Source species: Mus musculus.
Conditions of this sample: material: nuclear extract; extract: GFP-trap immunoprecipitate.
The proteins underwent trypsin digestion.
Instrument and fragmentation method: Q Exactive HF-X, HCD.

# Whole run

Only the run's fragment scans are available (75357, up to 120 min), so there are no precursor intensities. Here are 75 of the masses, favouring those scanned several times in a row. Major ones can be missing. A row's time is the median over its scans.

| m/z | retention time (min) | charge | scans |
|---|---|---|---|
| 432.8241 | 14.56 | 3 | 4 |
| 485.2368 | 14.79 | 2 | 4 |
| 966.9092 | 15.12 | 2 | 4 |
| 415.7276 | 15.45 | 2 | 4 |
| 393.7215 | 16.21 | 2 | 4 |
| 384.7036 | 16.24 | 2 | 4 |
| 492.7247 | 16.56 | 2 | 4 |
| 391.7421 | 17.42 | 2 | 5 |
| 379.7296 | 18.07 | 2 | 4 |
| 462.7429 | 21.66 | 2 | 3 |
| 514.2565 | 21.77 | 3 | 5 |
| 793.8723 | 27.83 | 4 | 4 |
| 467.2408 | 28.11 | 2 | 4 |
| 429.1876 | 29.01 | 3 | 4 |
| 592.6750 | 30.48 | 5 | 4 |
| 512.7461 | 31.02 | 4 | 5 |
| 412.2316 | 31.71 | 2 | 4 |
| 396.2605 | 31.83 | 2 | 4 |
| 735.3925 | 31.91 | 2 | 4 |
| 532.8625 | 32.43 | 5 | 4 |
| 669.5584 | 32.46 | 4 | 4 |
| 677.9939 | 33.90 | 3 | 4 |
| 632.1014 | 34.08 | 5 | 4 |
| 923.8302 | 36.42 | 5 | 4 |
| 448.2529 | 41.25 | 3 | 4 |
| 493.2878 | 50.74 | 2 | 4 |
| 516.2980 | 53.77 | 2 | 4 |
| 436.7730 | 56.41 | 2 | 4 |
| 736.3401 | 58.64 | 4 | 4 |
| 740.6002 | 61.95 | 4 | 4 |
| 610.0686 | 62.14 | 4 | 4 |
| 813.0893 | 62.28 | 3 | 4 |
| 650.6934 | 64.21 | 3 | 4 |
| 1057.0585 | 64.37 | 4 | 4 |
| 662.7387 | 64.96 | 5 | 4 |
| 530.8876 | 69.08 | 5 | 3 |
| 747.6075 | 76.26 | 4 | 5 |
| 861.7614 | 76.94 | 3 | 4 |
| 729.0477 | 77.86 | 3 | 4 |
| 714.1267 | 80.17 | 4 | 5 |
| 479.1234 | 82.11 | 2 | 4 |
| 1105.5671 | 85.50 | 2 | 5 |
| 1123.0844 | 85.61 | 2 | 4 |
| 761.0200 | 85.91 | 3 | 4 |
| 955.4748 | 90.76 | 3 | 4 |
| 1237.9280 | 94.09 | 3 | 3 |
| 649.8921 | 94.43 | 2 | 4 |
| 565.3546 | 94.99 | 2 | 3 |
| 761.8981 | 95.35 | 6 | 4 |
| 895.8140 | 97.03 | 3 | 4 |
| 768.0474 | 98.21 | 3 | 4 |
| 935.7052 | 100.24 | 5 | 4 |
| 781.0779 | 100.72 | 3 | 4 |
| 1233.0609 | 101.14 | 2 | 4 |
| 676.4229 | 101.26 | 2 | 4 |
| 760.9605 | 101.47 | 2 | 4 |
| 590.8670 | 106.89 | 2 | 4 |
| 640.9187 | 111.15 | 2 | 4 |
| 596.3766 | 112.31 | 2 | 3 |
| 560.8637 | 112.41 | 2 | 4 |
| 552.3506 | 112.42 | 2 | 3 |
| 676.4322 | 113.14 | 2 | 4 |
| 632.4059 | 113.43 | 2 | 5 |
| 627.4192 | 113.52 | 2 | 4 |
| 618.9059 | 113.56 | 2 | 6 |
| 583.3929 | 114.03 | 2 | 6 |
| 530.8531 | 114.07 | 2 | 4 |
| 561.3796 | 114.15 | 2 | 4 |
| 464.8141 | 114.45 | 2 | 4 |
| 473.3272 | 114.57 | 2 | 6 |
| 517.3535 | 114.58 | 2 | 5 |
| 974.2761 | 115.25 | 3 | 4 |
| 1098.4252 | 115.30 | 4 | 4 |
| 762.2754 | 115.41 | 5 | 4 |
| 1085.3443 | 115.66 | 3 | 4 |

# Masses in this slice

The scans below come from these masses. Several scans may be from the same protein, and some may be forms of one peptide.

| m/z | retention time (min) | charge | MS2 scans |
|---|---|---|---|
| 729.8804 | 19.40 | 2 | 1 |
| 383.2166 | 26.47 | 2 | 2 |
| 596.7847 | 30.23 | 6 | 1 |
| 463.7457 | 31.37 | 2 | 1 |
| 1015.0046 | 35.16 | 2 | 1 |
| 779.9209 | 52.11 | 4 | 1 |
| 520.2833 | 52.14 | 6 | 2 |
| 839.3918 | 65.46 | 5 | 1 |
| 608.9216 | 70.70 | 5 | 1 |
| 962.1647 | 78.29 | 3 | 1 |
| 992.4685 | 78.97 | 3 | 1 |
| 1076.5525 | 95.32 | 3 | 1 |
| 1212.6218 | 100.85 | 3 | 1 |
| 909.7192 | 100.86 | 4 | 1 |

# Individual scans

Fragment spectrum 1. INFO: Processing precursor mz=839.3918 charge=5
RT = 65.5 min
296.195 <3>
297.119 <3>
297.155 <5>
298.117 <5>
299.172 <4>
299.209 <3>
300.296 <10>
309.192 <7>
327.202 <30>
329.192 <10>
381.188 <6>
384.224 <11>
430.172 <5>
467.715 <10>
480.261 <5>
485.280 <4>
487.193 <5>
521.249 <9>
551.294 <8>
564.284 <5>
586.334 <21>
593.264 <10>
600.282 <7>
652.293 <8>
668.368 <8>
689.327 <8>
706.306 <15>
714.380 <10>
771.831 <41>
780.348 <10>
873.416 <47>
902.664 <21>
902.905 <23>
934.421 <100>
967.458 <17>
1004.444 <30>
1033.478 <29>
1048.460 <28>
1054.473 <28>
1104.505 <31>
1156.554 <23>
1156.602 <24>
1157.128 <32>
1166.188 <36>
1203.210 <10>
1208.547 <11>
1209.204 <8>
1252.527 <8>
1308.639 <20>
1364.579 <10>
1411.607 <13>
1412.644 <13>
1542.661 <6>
Matched peaks: y5 (521.249), y6 +M (652.293), y7 +Q (780.348), y9 +PG (934.421), y9²⁺ (467.715), y10 +N (1048.460), y11²⁺ +H (593.264), y13 +PE (1411.607), y13²⁺ (706.306), y14 +M (1542.661), y14²⁺ (771.831), y19²⁺ (1033.478), y19³⁺ (689.327), y24²⁺ (1308.639), y33³⁺ (1208.547), b3 +NVL (327.202), b4 +G (384.224), b3-H2O (309.192), b20-NH3²⁺ (1104.505), a3 (299.209), PVV internal (296.195), WQD internal (430.172), GWQD internal (487.193), PKTSH internal (551.294)
Candidate sequences: {"NVLGWQDANSTEFDPKTSHPVVIDMPEHNPGQMGGTMR": "90%"}

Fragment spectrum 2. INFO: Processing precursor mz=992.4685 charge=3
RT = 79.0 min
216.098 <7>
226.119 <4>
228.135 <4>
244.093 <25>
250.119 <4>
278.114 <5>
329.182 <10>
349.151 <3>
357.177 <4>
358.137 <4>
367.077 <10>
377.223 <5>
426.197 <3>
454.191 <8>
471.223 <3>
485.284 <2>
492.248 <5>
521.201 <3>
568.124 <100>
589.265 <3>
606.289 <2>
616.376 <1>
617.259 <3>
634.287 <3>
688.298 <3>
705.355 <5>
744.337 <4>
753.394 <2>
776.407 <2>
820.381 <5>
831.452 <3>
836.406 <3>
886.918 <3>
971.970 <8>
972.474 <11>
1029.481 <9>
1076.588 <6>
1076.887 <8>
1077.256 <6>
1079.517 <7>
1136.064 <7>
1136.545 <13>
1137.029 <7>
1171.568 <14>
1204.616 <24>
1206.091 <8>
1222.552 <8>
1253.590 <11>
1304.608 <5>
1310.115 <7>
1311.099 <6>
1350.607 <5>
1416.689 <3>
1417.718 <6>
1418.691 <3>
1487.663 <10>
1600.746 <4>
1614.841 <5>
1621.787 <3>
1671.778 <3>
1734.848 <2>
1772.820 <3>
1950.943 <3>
Matched peaks: y3 +MVK (377.223), y4 +D (492.248), y6 +NV (705.355), y7 +D (820.381), y11 (1222.552), y12 +Q (1350.607), y13 +H (1487.663), y13²⁺ (744.337), y14 +L (1600.746), y15 +A (1671.778), y15²⁺ (836.406), y16 +T (1772.820), y16²⁺ (886.918), y18²⁺ +GL (971.970), y19²⁺ +D (1029.481), y22²⁺ +ANV (1171.568), y24²⁺ +NY (1310.115), b3 +GAD (244.093), b4 +I (357.177), b5 +N (471.223), b6 +Y (634.287), b13 (1304.608), b5-NH3 (454.191), b6-NH3 (617.259), b7-NH3 (688.298), a3 (216.098), a4 (329.182), a6 (606.289), NYA internal (349.151), y18²⁺ M+1 (972.474)
Candidate sequences: {"GADINYANVDGLTALHQACIDDNVDMVK": "98%"}

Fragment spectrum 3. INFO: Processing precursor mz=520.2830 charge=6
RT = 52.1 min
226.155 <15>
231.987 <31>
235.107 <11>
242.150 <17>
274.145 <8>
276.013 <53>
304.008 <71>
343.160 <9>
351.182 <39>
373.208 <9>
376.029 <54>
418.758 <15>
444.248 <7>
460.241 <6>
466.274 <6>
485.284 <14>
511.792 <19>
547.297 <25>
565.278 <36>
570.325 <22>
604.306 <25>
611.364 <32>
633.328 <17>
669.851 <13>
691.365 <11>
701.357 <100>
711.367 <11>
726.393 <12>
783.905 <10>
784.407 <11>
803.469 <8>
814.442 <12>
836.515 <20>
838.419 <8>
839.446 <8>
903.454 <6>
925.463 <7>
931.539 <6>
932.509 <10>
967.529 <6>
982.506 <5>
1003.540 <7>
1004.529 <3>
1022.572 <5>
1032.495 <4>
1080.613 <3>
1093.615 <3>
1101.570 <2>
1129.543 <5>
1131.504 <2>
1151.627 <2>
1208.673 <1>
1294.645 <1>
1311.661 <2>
Matched peaks: y5 (611.364), y7 +PK (836.515), y7²⁺ (418.758), y9 +GE (1022.572), y9²⁺ (511.792), y10 +A (1093.615), y12²⁺ +NM (669.851), y13²⁺ +I (726.393), y14²⁺ +D (783.905), b3 +AAV (242.150), b10 (967.529), b11 +L (1080.613), b13 +AG (1208.673), y2-H2O (226.155), b20-H2O²⁺ (1003.540), DIN internal (343.160), y14²⁺ M+1 (784.407)
Candidate sequences: {"AAVLGENGRVLAGQTLDINMAGEPKPNRPK": "90%"}
Likely co-fragmented peptide: SSSVVSTVLPGPSSTR, 3+, precursor 520.95. Ions: b5 (460.241), y6 (604.306), y7 (701.357), y8 (814.442)

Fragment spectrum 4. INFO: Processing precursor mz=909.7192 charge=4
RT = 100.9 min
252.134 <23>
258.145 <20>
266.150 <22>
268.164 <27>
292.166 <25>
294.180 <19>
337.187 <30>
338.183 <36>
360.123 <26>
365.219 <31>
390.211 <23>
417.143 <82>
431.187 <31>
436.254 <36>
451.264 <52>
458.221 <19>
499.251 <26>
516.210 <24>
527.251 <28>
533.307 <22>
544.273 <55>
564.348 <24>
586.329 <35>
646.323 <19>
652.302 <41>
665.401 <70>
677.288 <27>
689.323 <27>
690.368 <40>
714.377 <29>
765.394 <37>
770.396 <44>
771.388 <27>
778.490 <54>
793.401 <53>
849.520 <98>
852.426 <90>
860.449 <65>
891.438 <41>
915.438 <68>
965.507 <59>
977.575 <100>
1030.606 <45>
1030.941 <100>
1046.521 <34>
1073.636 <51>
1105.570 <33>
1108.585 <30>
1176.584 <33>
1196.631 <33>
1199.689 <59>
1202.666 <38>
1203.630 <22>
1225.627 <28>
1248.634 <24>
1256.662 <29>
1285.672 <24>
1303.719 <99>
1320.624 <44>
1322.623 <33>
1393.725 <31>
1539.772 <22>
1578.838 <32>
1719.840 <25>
Matched peaks: y2 +YR (338.183), y3 +L (451.264), y4 +I (564.348), y5 +T (665.401), y6 +L (778.490), y7 +A (849.520), y8 +Q (977.575), y15²⁺ (860.449), b5 (544.273), b8 +EAF (891.438), b10 +TL (1105.570), b11 +A (1176.584), y9-NH3 (1073.636), b5-NH3 (527.251), b15-H2O²⁺ (793.401)
Candidate sequences: {"TGKQEEAFTLAQEVAALEPTDDNSLQALTILYR": "90%"}

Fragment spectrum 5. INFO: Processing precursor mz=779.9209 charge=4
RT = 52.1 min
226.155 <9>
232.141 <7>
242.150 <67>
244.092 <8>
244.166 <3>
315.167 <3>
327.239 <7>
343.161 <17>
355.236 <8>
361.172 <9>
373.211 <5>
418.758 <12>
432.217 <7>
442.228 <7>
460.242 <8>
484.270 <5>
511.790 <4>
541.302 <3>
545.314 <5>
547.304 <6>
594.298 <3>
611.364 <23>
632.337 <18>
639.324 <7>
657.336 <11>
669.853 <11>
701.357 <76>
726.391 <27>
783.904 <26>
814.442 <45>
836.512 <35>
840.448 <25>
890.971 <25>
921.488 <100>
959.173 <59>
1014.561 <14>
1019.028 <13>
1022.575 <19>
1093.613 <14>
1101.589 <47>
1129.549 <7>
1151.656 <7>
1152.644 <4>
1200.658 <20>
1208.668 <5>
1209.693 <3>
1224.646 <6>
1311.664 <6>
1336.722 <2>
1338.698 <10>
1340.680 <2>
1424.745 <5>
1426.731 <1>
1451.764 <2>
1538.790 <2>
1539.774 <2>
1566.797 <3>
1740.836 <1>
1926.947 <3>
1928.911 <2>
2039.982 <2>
Same neutral mass as scan 3, at another charge and at about the same time. The peaks in common include that scan's y7, y7²⁺, y9, y9²⁺, y10, y12²⁺, y13²⁺ and y14²⁺.
Matched peaks: y2 +PK (244.166), y5 +PNR (611.364), y7 +PK (836.512), y7²⁺ (418.758), y9 +GE (1022.575), y9²⁺ (511.790), y10 +A (1093.613), y10²⁺ (547.304), y11 +M (1224.646), y12 +N (1338.698), y12²⁺ (669.853), y13 +I (1451.764), y13²⁺ (726.391), y14 +D (1566.797), y14²⁺ (783.904), y15²⁺ +L (840.448), y16²⁺ +T (890.971), y19²⁺ +AGQ (1019.028), y26³⁺ (921.488), y27³⁺ +L (959.173), b3 +AAV (242.150), b4 +L (355.236), b6 +GE (541.302), b10²⁺ (484.270), b12 +LA (1151.656), b13 +G (1208.668), b14 +Q (1336.722), y2-H2O (226.155), a4 (327.239), EN internal (244.092), DIN internal (343.161)
Candidate sequences: {"AAVLGENGRVLAGQTLDINMAGEPKPNRPK": "99%"}
Likely co-fragmented peptide: SSSVVSTVLPGPSSTR, 2+, precursor 780.91. Ions: b4 (361.172), b5 (460.242), y7 (701.357), y8 (814.442), y10 (1014.561), y11 (1101.589), y12 (1200.658)

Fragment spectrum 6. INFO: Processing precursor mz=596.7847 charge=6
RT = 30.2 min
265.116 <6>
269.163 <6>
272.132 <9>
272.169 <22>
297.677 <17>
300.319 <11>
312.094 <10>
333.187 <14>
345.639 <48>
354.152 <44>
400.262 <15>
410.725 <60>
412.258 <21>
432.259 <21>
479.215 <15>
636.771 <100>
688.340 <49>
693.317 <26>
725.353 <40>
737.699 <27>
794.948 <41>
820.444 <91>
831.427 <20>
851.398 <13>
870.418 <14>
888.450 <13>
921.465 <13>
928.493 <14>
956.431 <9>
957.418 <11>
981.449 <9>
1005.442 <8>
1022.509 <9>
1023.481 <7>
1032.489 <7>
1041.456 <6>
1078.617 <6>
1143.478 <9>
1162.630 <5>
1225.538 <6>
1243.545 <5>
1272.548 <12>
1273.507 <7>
Matched peaks: y2 +PR (272.169), y3 +K (400.262), y4²⁺ +H (269.163), y5²⁺ +G (297.677), y7 +PE (820.444), y7²⁺ (410.725), y15²⁺ (888.450), y18³⁺ +TAD (688.340), b2 +DR (272.132), b8 (957.418), b8²⁺ (479.215), b10 +EG (1143.478), b11 +E (1272.548), b11²⁺ (636.771), b12²⁺ +L (693.317), y18-NH3²⁺ (1023.481)
Candidate sequences: {"DRKPEDSEEGELQTADHRPESFTTPEGHKPR": "90%"}

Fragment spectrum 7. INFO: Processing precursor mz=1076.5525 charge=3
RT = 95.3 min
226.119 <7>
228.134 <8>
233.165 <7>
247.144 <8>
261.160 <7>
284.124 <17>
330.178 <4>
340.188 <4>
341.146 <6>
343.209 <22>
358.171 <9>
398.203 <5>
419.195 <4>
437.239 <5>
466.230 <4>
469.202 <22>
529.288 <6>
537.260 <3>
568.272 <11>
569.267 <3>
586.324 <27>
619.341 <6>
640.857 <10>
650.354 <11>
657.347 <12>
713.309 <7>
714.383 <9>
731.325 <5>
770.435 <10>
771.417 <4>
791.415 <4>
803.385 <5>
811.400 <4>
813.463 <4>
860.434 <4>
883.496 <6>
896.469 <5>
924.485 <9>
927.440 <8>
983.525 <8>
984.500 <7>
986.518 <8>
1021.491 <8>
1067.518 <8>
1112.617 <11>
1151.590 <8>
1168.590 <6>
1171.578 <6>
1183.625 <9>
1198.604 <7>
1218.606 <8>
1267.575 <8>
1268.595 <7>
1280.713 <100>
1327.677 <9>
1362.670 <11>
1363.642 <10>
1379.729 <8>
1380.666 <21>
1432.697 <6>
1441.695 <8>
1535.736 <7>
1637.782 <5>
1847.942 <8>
Matched peaks: y3 +PAR (343.209), y4 +W (529.288), y6 +AG (657.347), y7 +L (770.435), y10 +TQL (1112.617), y12 +PA (1280.713), y12²⁺ (640.857), y18 (1847.942), y18²⁺ (924.485), b8 (731.325), b10 +PV (927.440), b14 (1267.575), b15 +L (1380.666), b6-H2O (569.267), b8-H2O (713.309), b15-H2O (1362.670), QV internal (228.134), PDA internal (284.124), GPDA internal (341.146), PATQ internal (398.203), PVGPD internal (466.230), PADGQ internal (469.202), PADGQV internal (568.272)
Candidate sequences: {"TLDGEAGSPVGPDALPADGQVPATQLLAGWPAR": "90%"}

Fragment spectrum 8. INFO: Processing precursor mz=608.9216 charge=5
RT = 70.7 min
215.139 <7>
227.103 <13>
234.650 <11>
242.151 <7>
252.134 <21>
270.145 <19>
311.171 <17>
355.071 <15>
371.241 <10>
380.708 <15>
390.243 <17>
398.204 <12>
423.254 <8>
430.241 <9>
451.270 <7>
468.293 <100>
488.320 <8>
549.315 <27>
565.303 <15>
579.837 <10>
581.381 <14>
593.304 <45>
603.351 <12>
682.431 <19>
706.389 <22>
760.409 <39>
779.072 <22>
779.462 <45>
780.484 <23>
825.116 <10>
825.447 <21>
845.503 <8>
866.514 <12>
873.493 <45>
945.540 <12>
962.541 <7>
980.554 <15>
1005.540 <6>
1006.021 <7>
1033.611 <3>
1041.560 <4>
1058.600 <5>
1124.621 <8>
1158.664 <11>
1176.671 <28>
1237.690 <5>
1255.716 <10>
Matched peaks: y4 (488.320), y5 +D (603.351), y8 +QTI (945.540), y17²⁺ (1005.540), y20³⁺ +PEV (779.072), b4 (430.241), b5 +Y (593.304), b6 +L (706.389)
Candidate sequences: {"RTATYLPEVAKEQGWDHIQTIDSLLR": "90%"}
Likely co-fragmented peptide: LAIHNPNLPATLPVNSPTLPPVR, 4+, precursor 608.60. Ions: y3 (371.241), y4 (468.293), b5 (549.315), y5 (581.381), b7 (760.409), y8 (866.514), b8 (873.493), y9 (980.554), y11 (1176.671), b12 (1255.716)

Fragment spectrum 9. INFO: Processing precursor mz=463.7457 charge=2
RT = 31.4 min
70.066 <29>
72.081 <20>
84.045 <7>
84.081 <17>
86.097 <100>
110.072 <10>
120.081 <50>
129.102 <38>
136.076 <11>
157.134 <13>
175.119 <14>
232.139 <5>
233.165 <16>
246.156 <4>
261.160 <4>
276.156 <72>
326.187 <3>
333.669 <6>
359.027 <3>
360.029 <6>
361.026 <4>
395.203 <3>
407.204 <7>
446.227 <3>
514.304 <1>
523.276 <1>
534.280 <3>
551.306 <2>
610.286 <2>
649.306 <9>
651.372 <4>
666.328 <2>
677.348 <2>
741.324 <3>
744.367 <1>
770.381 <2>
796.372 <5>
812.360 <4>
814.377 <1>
Matched peaks: y1 +R (175.119), y2 +G (232.139), y4 +YR (551.306), y4²⁺ (276.156), y5 +D (666.328), y5²⁺ (333.669), y6²⁺ +F (407.204), b2 +LF (261.160), y4-NH3 (534.280), y5-NH3 (649.306), y6-NH3 (796.372), a2 (233.165), imm L/I (86.097), imm F (120.081), imm Y (136.076)
Candidate sequences: {"LFDYRGR": "95%"}

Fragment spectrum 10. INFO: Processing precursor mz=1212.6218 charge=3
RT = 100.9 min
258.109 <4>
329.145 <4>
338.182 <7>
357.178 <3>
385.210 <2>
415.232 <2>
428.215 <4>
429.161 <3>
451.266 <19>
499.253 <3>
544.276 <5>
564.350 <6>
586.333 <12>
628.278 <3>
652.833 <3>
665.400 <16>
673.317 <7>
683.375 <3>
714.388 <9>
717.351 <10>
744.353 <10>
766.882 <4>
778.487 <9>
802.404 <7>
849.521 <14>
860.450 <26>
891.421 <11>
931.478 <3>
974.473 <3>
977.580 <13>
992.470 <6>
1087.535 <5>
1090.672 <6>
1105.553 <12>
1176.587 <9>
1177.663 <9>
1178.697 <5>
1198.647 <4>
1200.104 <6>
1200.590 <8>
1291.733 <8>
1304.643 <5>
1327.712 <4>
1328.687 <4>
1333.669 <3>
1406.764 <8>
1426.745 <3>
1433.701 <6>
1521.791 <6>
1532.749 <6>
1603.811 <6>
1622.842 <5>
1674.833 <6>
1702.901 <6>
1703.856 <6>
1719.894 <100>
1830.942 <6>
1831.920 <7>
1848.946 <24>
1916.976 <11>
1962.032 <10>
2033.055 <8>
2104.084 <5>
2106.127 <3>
Same neutral mass as scan 4, at another charge and at about the same time. The peaks in common include scan 4's y2, y3, y4, y5, y6, y7, y8 and y15²⁺.
Matched peaks: y2 +YR (338.182), y3 +L (451.266), y4 +I (564.350), y5 +T (665.400), y6 +L (778.487), y7 +A (849.521), y8 +Q (977.580), y9 +L (1090.672), y11 +NS (1291.733), y12 +D (1406.764), y13 +D (1521.791), y14 +T (1622.842), y15 +P (1719.894), y15²⁺ (860.450), y16 +E (1848.946), y17 +L (1962.032), y18 +A (2033.055), y19 +A (2104.084), b4 (415.232), b5 +E (544.276), b6 +E (673.317), b7 +A (744.353), b8 +F (891.421), b9 +T (992.470), b10 +L (1105.553), b11 +A (1176.587), b12 +Q (1304.643), b12²⁺ (652.833), b13 +E (1433.701), b13²⁺ (717.351), b14 +V (1532.749), b14²⁺ (766.882), b15 +A (1603.811), b15²⁺ (802.404), b16 +A (1674.833), b18 +LE (1916.976), y16-H2O (1830.942), y16-NH3 (1831.920), b10-H2O (1087.535), QE internal (258.109), AQE internal (329.145), QEV internal (357.178), AALE internal (385.210), AQEV internal (428.215), PTDD internal (429.161)
Candidate sequences: {"TGKQEEAFTLAQEVAALEPTDDNSLQALTILYR": "99%"}

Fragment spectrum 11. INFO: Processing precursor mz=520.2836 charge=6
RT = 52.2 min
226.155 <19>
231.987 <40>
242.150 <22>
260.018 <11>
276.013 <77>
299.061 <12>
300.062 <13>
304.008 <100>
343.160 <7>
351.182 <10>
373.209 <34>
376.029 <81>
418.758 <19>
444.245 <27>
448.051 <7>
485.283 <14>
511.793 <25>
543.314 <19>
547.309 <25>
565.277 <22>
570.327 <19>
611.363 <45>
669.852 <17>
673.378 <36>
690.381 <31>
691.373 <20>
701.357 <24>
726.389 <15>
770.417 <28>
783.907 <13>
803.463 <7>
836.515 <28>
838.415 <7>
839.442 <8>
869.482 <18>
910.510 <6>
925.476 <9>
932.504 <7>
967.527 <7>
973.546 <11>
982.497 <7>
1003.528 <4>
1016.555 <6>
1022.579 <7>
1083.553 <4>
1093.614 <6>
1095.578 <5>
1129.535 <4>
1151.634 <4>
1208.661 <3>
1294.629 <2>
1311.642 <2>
The same neutral mass as scan 5, in a different charge state and at about the same time. The peaks in common include that scan's y7²⁺, y9, y9²⁺, y10, y10²⁺, y12²⁺, y13²⁺ and y14²⁺.
Matched peaks: y5 (611.363), y7 +PK (836.515), y7²⁺ (418.758), y9 +GE (1022.579), y9²⁺ (511.793), y10 +A (1093.614), y10²⁺ (547.309), y12²⁺ +NM (669.852), y13²⁺ +I (726.389), y14²⁺ +D (783.907), b3 +AAV (242.150), b10 (967.527), b12 +LA (1151.634), b13 +G (1208.661), y2-H2O (226.155), b20-H2O²⁺ (1003.528), DIN internal (343.160)
Candidate sequences: {"AAVLGENGRVLAGQTLDINMAGEPKPNRPK": "90%"}

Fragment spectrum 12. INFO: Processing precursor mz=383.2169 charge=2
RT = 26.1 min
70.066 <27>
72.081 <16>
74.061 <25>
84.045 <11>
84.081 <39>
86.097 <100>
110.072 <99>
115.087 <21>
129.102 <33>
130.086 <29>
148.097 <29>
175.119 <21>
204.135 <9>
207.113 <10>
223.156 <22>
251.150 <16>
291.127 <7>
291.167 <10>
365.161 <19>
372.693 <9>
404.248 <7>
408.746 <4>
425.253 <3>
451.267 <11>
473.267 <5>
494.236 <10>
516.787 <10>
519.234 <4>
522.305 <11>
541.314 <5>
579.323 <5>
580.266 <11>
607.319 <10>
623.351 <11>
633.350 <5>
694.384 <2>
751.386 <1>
Matched peaks: y1 +R (175.119), y3 +IY (451.267), y4 +A (522.305), y5 +T (623.351), y6 +A (694.384), a2 (115.087), imm T (74.061), imm L/I (86.097)
Candidate sequences: {"AATAIYR": "99%"}

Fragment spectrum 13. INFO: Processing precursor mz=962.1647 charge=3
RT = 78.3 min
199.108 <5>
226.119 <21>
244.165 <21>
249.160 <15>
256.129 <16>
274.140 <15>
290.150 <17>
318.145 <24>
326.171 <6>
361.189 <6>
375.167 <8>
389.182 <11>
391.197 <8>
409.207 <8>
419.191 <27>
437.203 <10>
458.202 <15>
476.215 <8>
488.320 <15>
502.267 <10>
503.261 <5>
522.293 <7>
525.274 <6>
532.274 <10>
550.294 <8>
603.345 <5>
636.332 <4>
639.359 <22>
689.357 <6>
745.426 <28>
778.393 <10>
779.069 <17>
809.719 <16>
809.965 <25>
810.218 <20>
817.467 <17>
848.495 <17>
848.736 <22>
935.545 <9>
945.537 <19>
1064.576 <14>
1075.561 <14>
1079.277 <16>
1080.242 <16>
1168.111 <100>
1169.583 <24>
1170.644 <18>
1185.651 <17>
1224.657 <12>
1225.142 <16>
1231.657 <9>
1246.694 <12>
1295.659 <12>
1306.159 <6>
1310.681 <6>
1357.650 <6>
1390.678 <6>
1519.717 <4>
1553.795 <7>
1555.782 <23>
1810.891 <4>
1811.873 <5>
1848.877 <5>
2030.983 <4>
Relative to scan 8, the neutral mass is about 156.10 Da lighter. The peaks in common include that scan's y4, y5 and y8. Moved by the same mass: that scan's b4 to 274.140 (b3 here), b5 to 437.203 (b4 here), b6 to 550.294 (b5 here).
Matched peaks: y4 (488.320), y5 +D (603.345), y7 +TI (817.467), y8 +Q (945.537), y11 +DHI (1310.681), y13 +GW (1553.795), y15 +EQ (1810.891), y20²⁺ (1168.111), y21²⁺ +L (1224.657), y22²⁺ +Y (1306.159), b3 +TAT (274.140), b4 +Y (437.203), b5 +L (550.294), b3-H2O (256.129), b4-H2O (419.191), b5-H2O (532.274), a4 (409.207), a5 (522.293), PEV internal (326.171)
Candidate sequences: {"TATYLPEVAKEQGWDHIQTIDSLLR": "90%"}

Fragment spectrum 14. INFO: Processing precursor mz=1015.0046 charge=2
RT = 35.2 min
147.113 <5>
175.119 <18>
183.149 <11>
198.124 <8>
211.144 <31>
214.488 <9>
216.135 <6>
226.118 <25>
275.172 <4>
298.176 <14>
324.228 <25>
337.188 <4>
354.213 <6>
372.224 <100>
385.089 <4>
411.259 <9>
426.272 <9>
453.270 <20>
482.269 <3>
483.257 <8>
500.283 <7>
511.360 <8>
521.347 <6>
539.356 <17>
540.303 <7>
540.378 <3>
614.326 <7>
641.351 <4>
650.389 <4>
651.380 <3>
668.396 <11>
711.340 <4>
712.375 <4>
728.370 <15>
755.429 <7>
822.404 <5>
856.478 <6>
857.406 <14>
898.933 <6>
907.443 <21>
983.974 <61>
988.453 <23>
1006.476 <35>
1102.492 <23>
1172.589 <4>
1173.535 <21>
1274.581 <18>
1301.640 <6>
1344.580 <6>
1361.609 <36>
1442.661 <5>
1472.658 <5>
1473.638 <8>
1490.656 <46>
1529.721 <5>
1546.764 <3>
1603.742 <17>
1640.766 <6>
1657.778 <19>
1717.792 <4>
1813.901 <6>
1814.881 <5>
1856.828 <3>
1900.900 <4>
Matched peaks: y1 +K (147.113), y2 +Q (275.172), y3 +P (372.224), y4 +Q (500.283), y5 +N (614.326), y6 +N (728.370), y7 +E (857.406), y8 +M (988.453), y9 +N (1102.492), y10 +A (1173.535), y11 +T (1274.581), y12 +S (1361.609), y13 +E (1490.656), y14 +I (1603.742), y16²⁺ +PL (907.443), y17 +S (1900.900), b2 +KS (216.135), b4 +PL (426.272), b5 +I (539.356), b6 +E (668.396), b7 +S (755.429), b8 +T (856.478), b11 +ANM (1172.589), b12 +E (1301.640), b14 +NN (1529.721), b15 +Q (1657.778), y3-H2O (354.213), y4-H2O (482.269), y4-NH3 (483.257), y6-NH3 (711.340), y12-NH3 (1344.580), y13-H2O (1472.658), y13-NH3 (1473.638), y16-NH3²⁺ (898.933), b2-H2O (198.124), b5-H2O (521.347), b6-H2O (650.389), b15-NH3 (1640.766), a5 (511.360), PL-CO internal (183.149), PL internal (211.144), QP internal (226.118), SPL internal (298.176), PLI internal (324.228), SPLI internal (411.259), PLIE internal (453.270), PLIES internal (540.303), PLIEST internal (641.351)
Candidate sequences: {"KSPLIESTANMENNQPQK": "99%"}

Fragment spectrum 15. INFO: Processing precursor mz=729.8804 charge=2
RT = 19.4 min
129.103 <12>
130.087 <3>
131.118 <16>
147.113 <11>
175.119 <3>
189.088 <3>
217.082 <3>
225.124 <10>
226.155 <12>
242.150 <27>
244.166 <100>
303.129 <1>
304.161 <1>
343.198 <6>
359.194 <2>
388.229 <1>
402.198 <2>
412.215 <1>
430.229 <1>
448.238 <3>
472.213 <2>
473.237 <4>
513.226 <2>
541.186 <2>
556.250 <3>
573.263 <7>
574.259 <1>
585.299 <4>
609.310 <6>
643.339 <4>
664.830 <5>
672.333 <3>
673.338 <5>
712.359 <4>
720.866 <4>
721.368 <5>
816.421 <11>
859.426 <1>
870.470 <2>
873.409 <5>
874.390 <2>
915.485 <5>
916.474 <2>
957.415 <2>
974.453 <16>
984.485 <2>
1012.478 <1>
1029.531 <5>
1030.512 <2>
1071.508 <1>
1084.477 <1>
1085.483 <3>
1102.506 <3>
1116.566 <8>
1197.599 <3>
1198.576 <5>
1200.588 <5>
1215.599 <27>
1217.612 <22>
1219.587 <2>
Matched peaks: y1 +K (147.113), y2 +P (244.166), y3 +D (359.194), y4 +N (473.237), y7 +TNK (816.421), y8 +V (915.485), y9 +N (1029.531), y10 +S (1116.566), y11 +T (1217.612), y11²⁺ (609.310), y12²⁺ +Q (673.338), b2 +IQ (242.150), b3 +T (343.198), b4 +S (430.229), b6 +NV (643.339), b11 (1215.599), y1-H2O (129.103), y1-NH3 (130.087), y2-H2O (226.155), y11-NH3 (1200.588), y12-NH3²⁺ (664.830), b2-NH3 (225.124), b4-H2O (412.215), b11-NH3 (1198.576), parent-NH3²⁺ (721.368), TS internal (189.088), TSN internal (303.129), TSNV internal (402.198), NKND internal (472.213)
Candidate sequences: {"IQTSNVTNKNDPK": "99%"}

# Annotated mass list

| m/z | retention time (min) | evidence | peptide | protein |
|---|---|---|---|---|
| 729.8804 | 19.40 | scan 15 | IQTSNVTNKNDPK | Raly |
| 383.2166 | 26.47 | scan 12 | AATAIYR | a variant or close relative of Raly |
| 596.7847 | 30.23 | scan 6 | DRKPEDSEEGELQTADHRPESFTTPEGHKPR | Slbp |
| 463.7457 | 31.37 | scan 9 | LFDYRGR | Raly |
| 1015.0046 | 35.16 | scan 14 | KSPLIESTANMENNQPQK | Ppp1r12a |
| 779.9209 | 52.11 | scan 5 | AAVLGENGRVLAGQTLDINMAGEPKPNRPK | Raly |
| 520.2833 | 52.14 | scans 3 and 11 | AAVLGENGRVLAGQTLDINMAGEPKPNRPK | Raly |
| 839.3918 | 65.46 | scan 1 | NVLGWQDANSTEFDPKTSHPVVIDMPEHNPGQMGGTMR | Ctps1 |
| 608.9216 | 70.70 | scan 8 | RTATYLPEVAKEQGWDHIQTIDSLLR | Ammecr1 |
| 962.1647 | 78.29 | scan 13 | TATYLPEVAKEQGWDHIQTIDSLLR | Ammecr1 |
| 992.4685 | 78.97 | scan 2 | GADINYANVDGLTALHQACIDDNVDMVK | Ppp1r12a |
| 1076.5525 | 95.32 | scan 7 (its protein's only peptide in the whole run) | TLDGEAGSPVGPDALPADGQVPATQLLAGWPAR | Dab2ip (rests on one peptide) |
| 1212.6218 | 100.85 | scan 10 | TGKQEEAFTLAQEVAALEPTDDNSLQALTILYR | Naa25 |
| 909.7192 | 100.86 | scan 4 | TGKQEEAFTLAQEVAALEPTDDNSLQALTILYR | Naa25 |

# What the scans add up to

- Scans 2 and 14: 2 peptides of Protein phosphatase 1 regulatory subunit 12A (Ppp1r12a, Q9DBR7). These scans cover residues 63-90 and 298-315 of its 1029 residues.
- Scans 3, 5, 9, 11, 12 and 15: 4 peptides of RNA-binding protein Raly (Raly, Q64012) or of its close relatives.
- Scans 8 and 13: 2 peptides of Nuclear protein AMMECR1 (Ammecr1, Q9JHT5). These scans cover residues 262-287 of its 344 residues.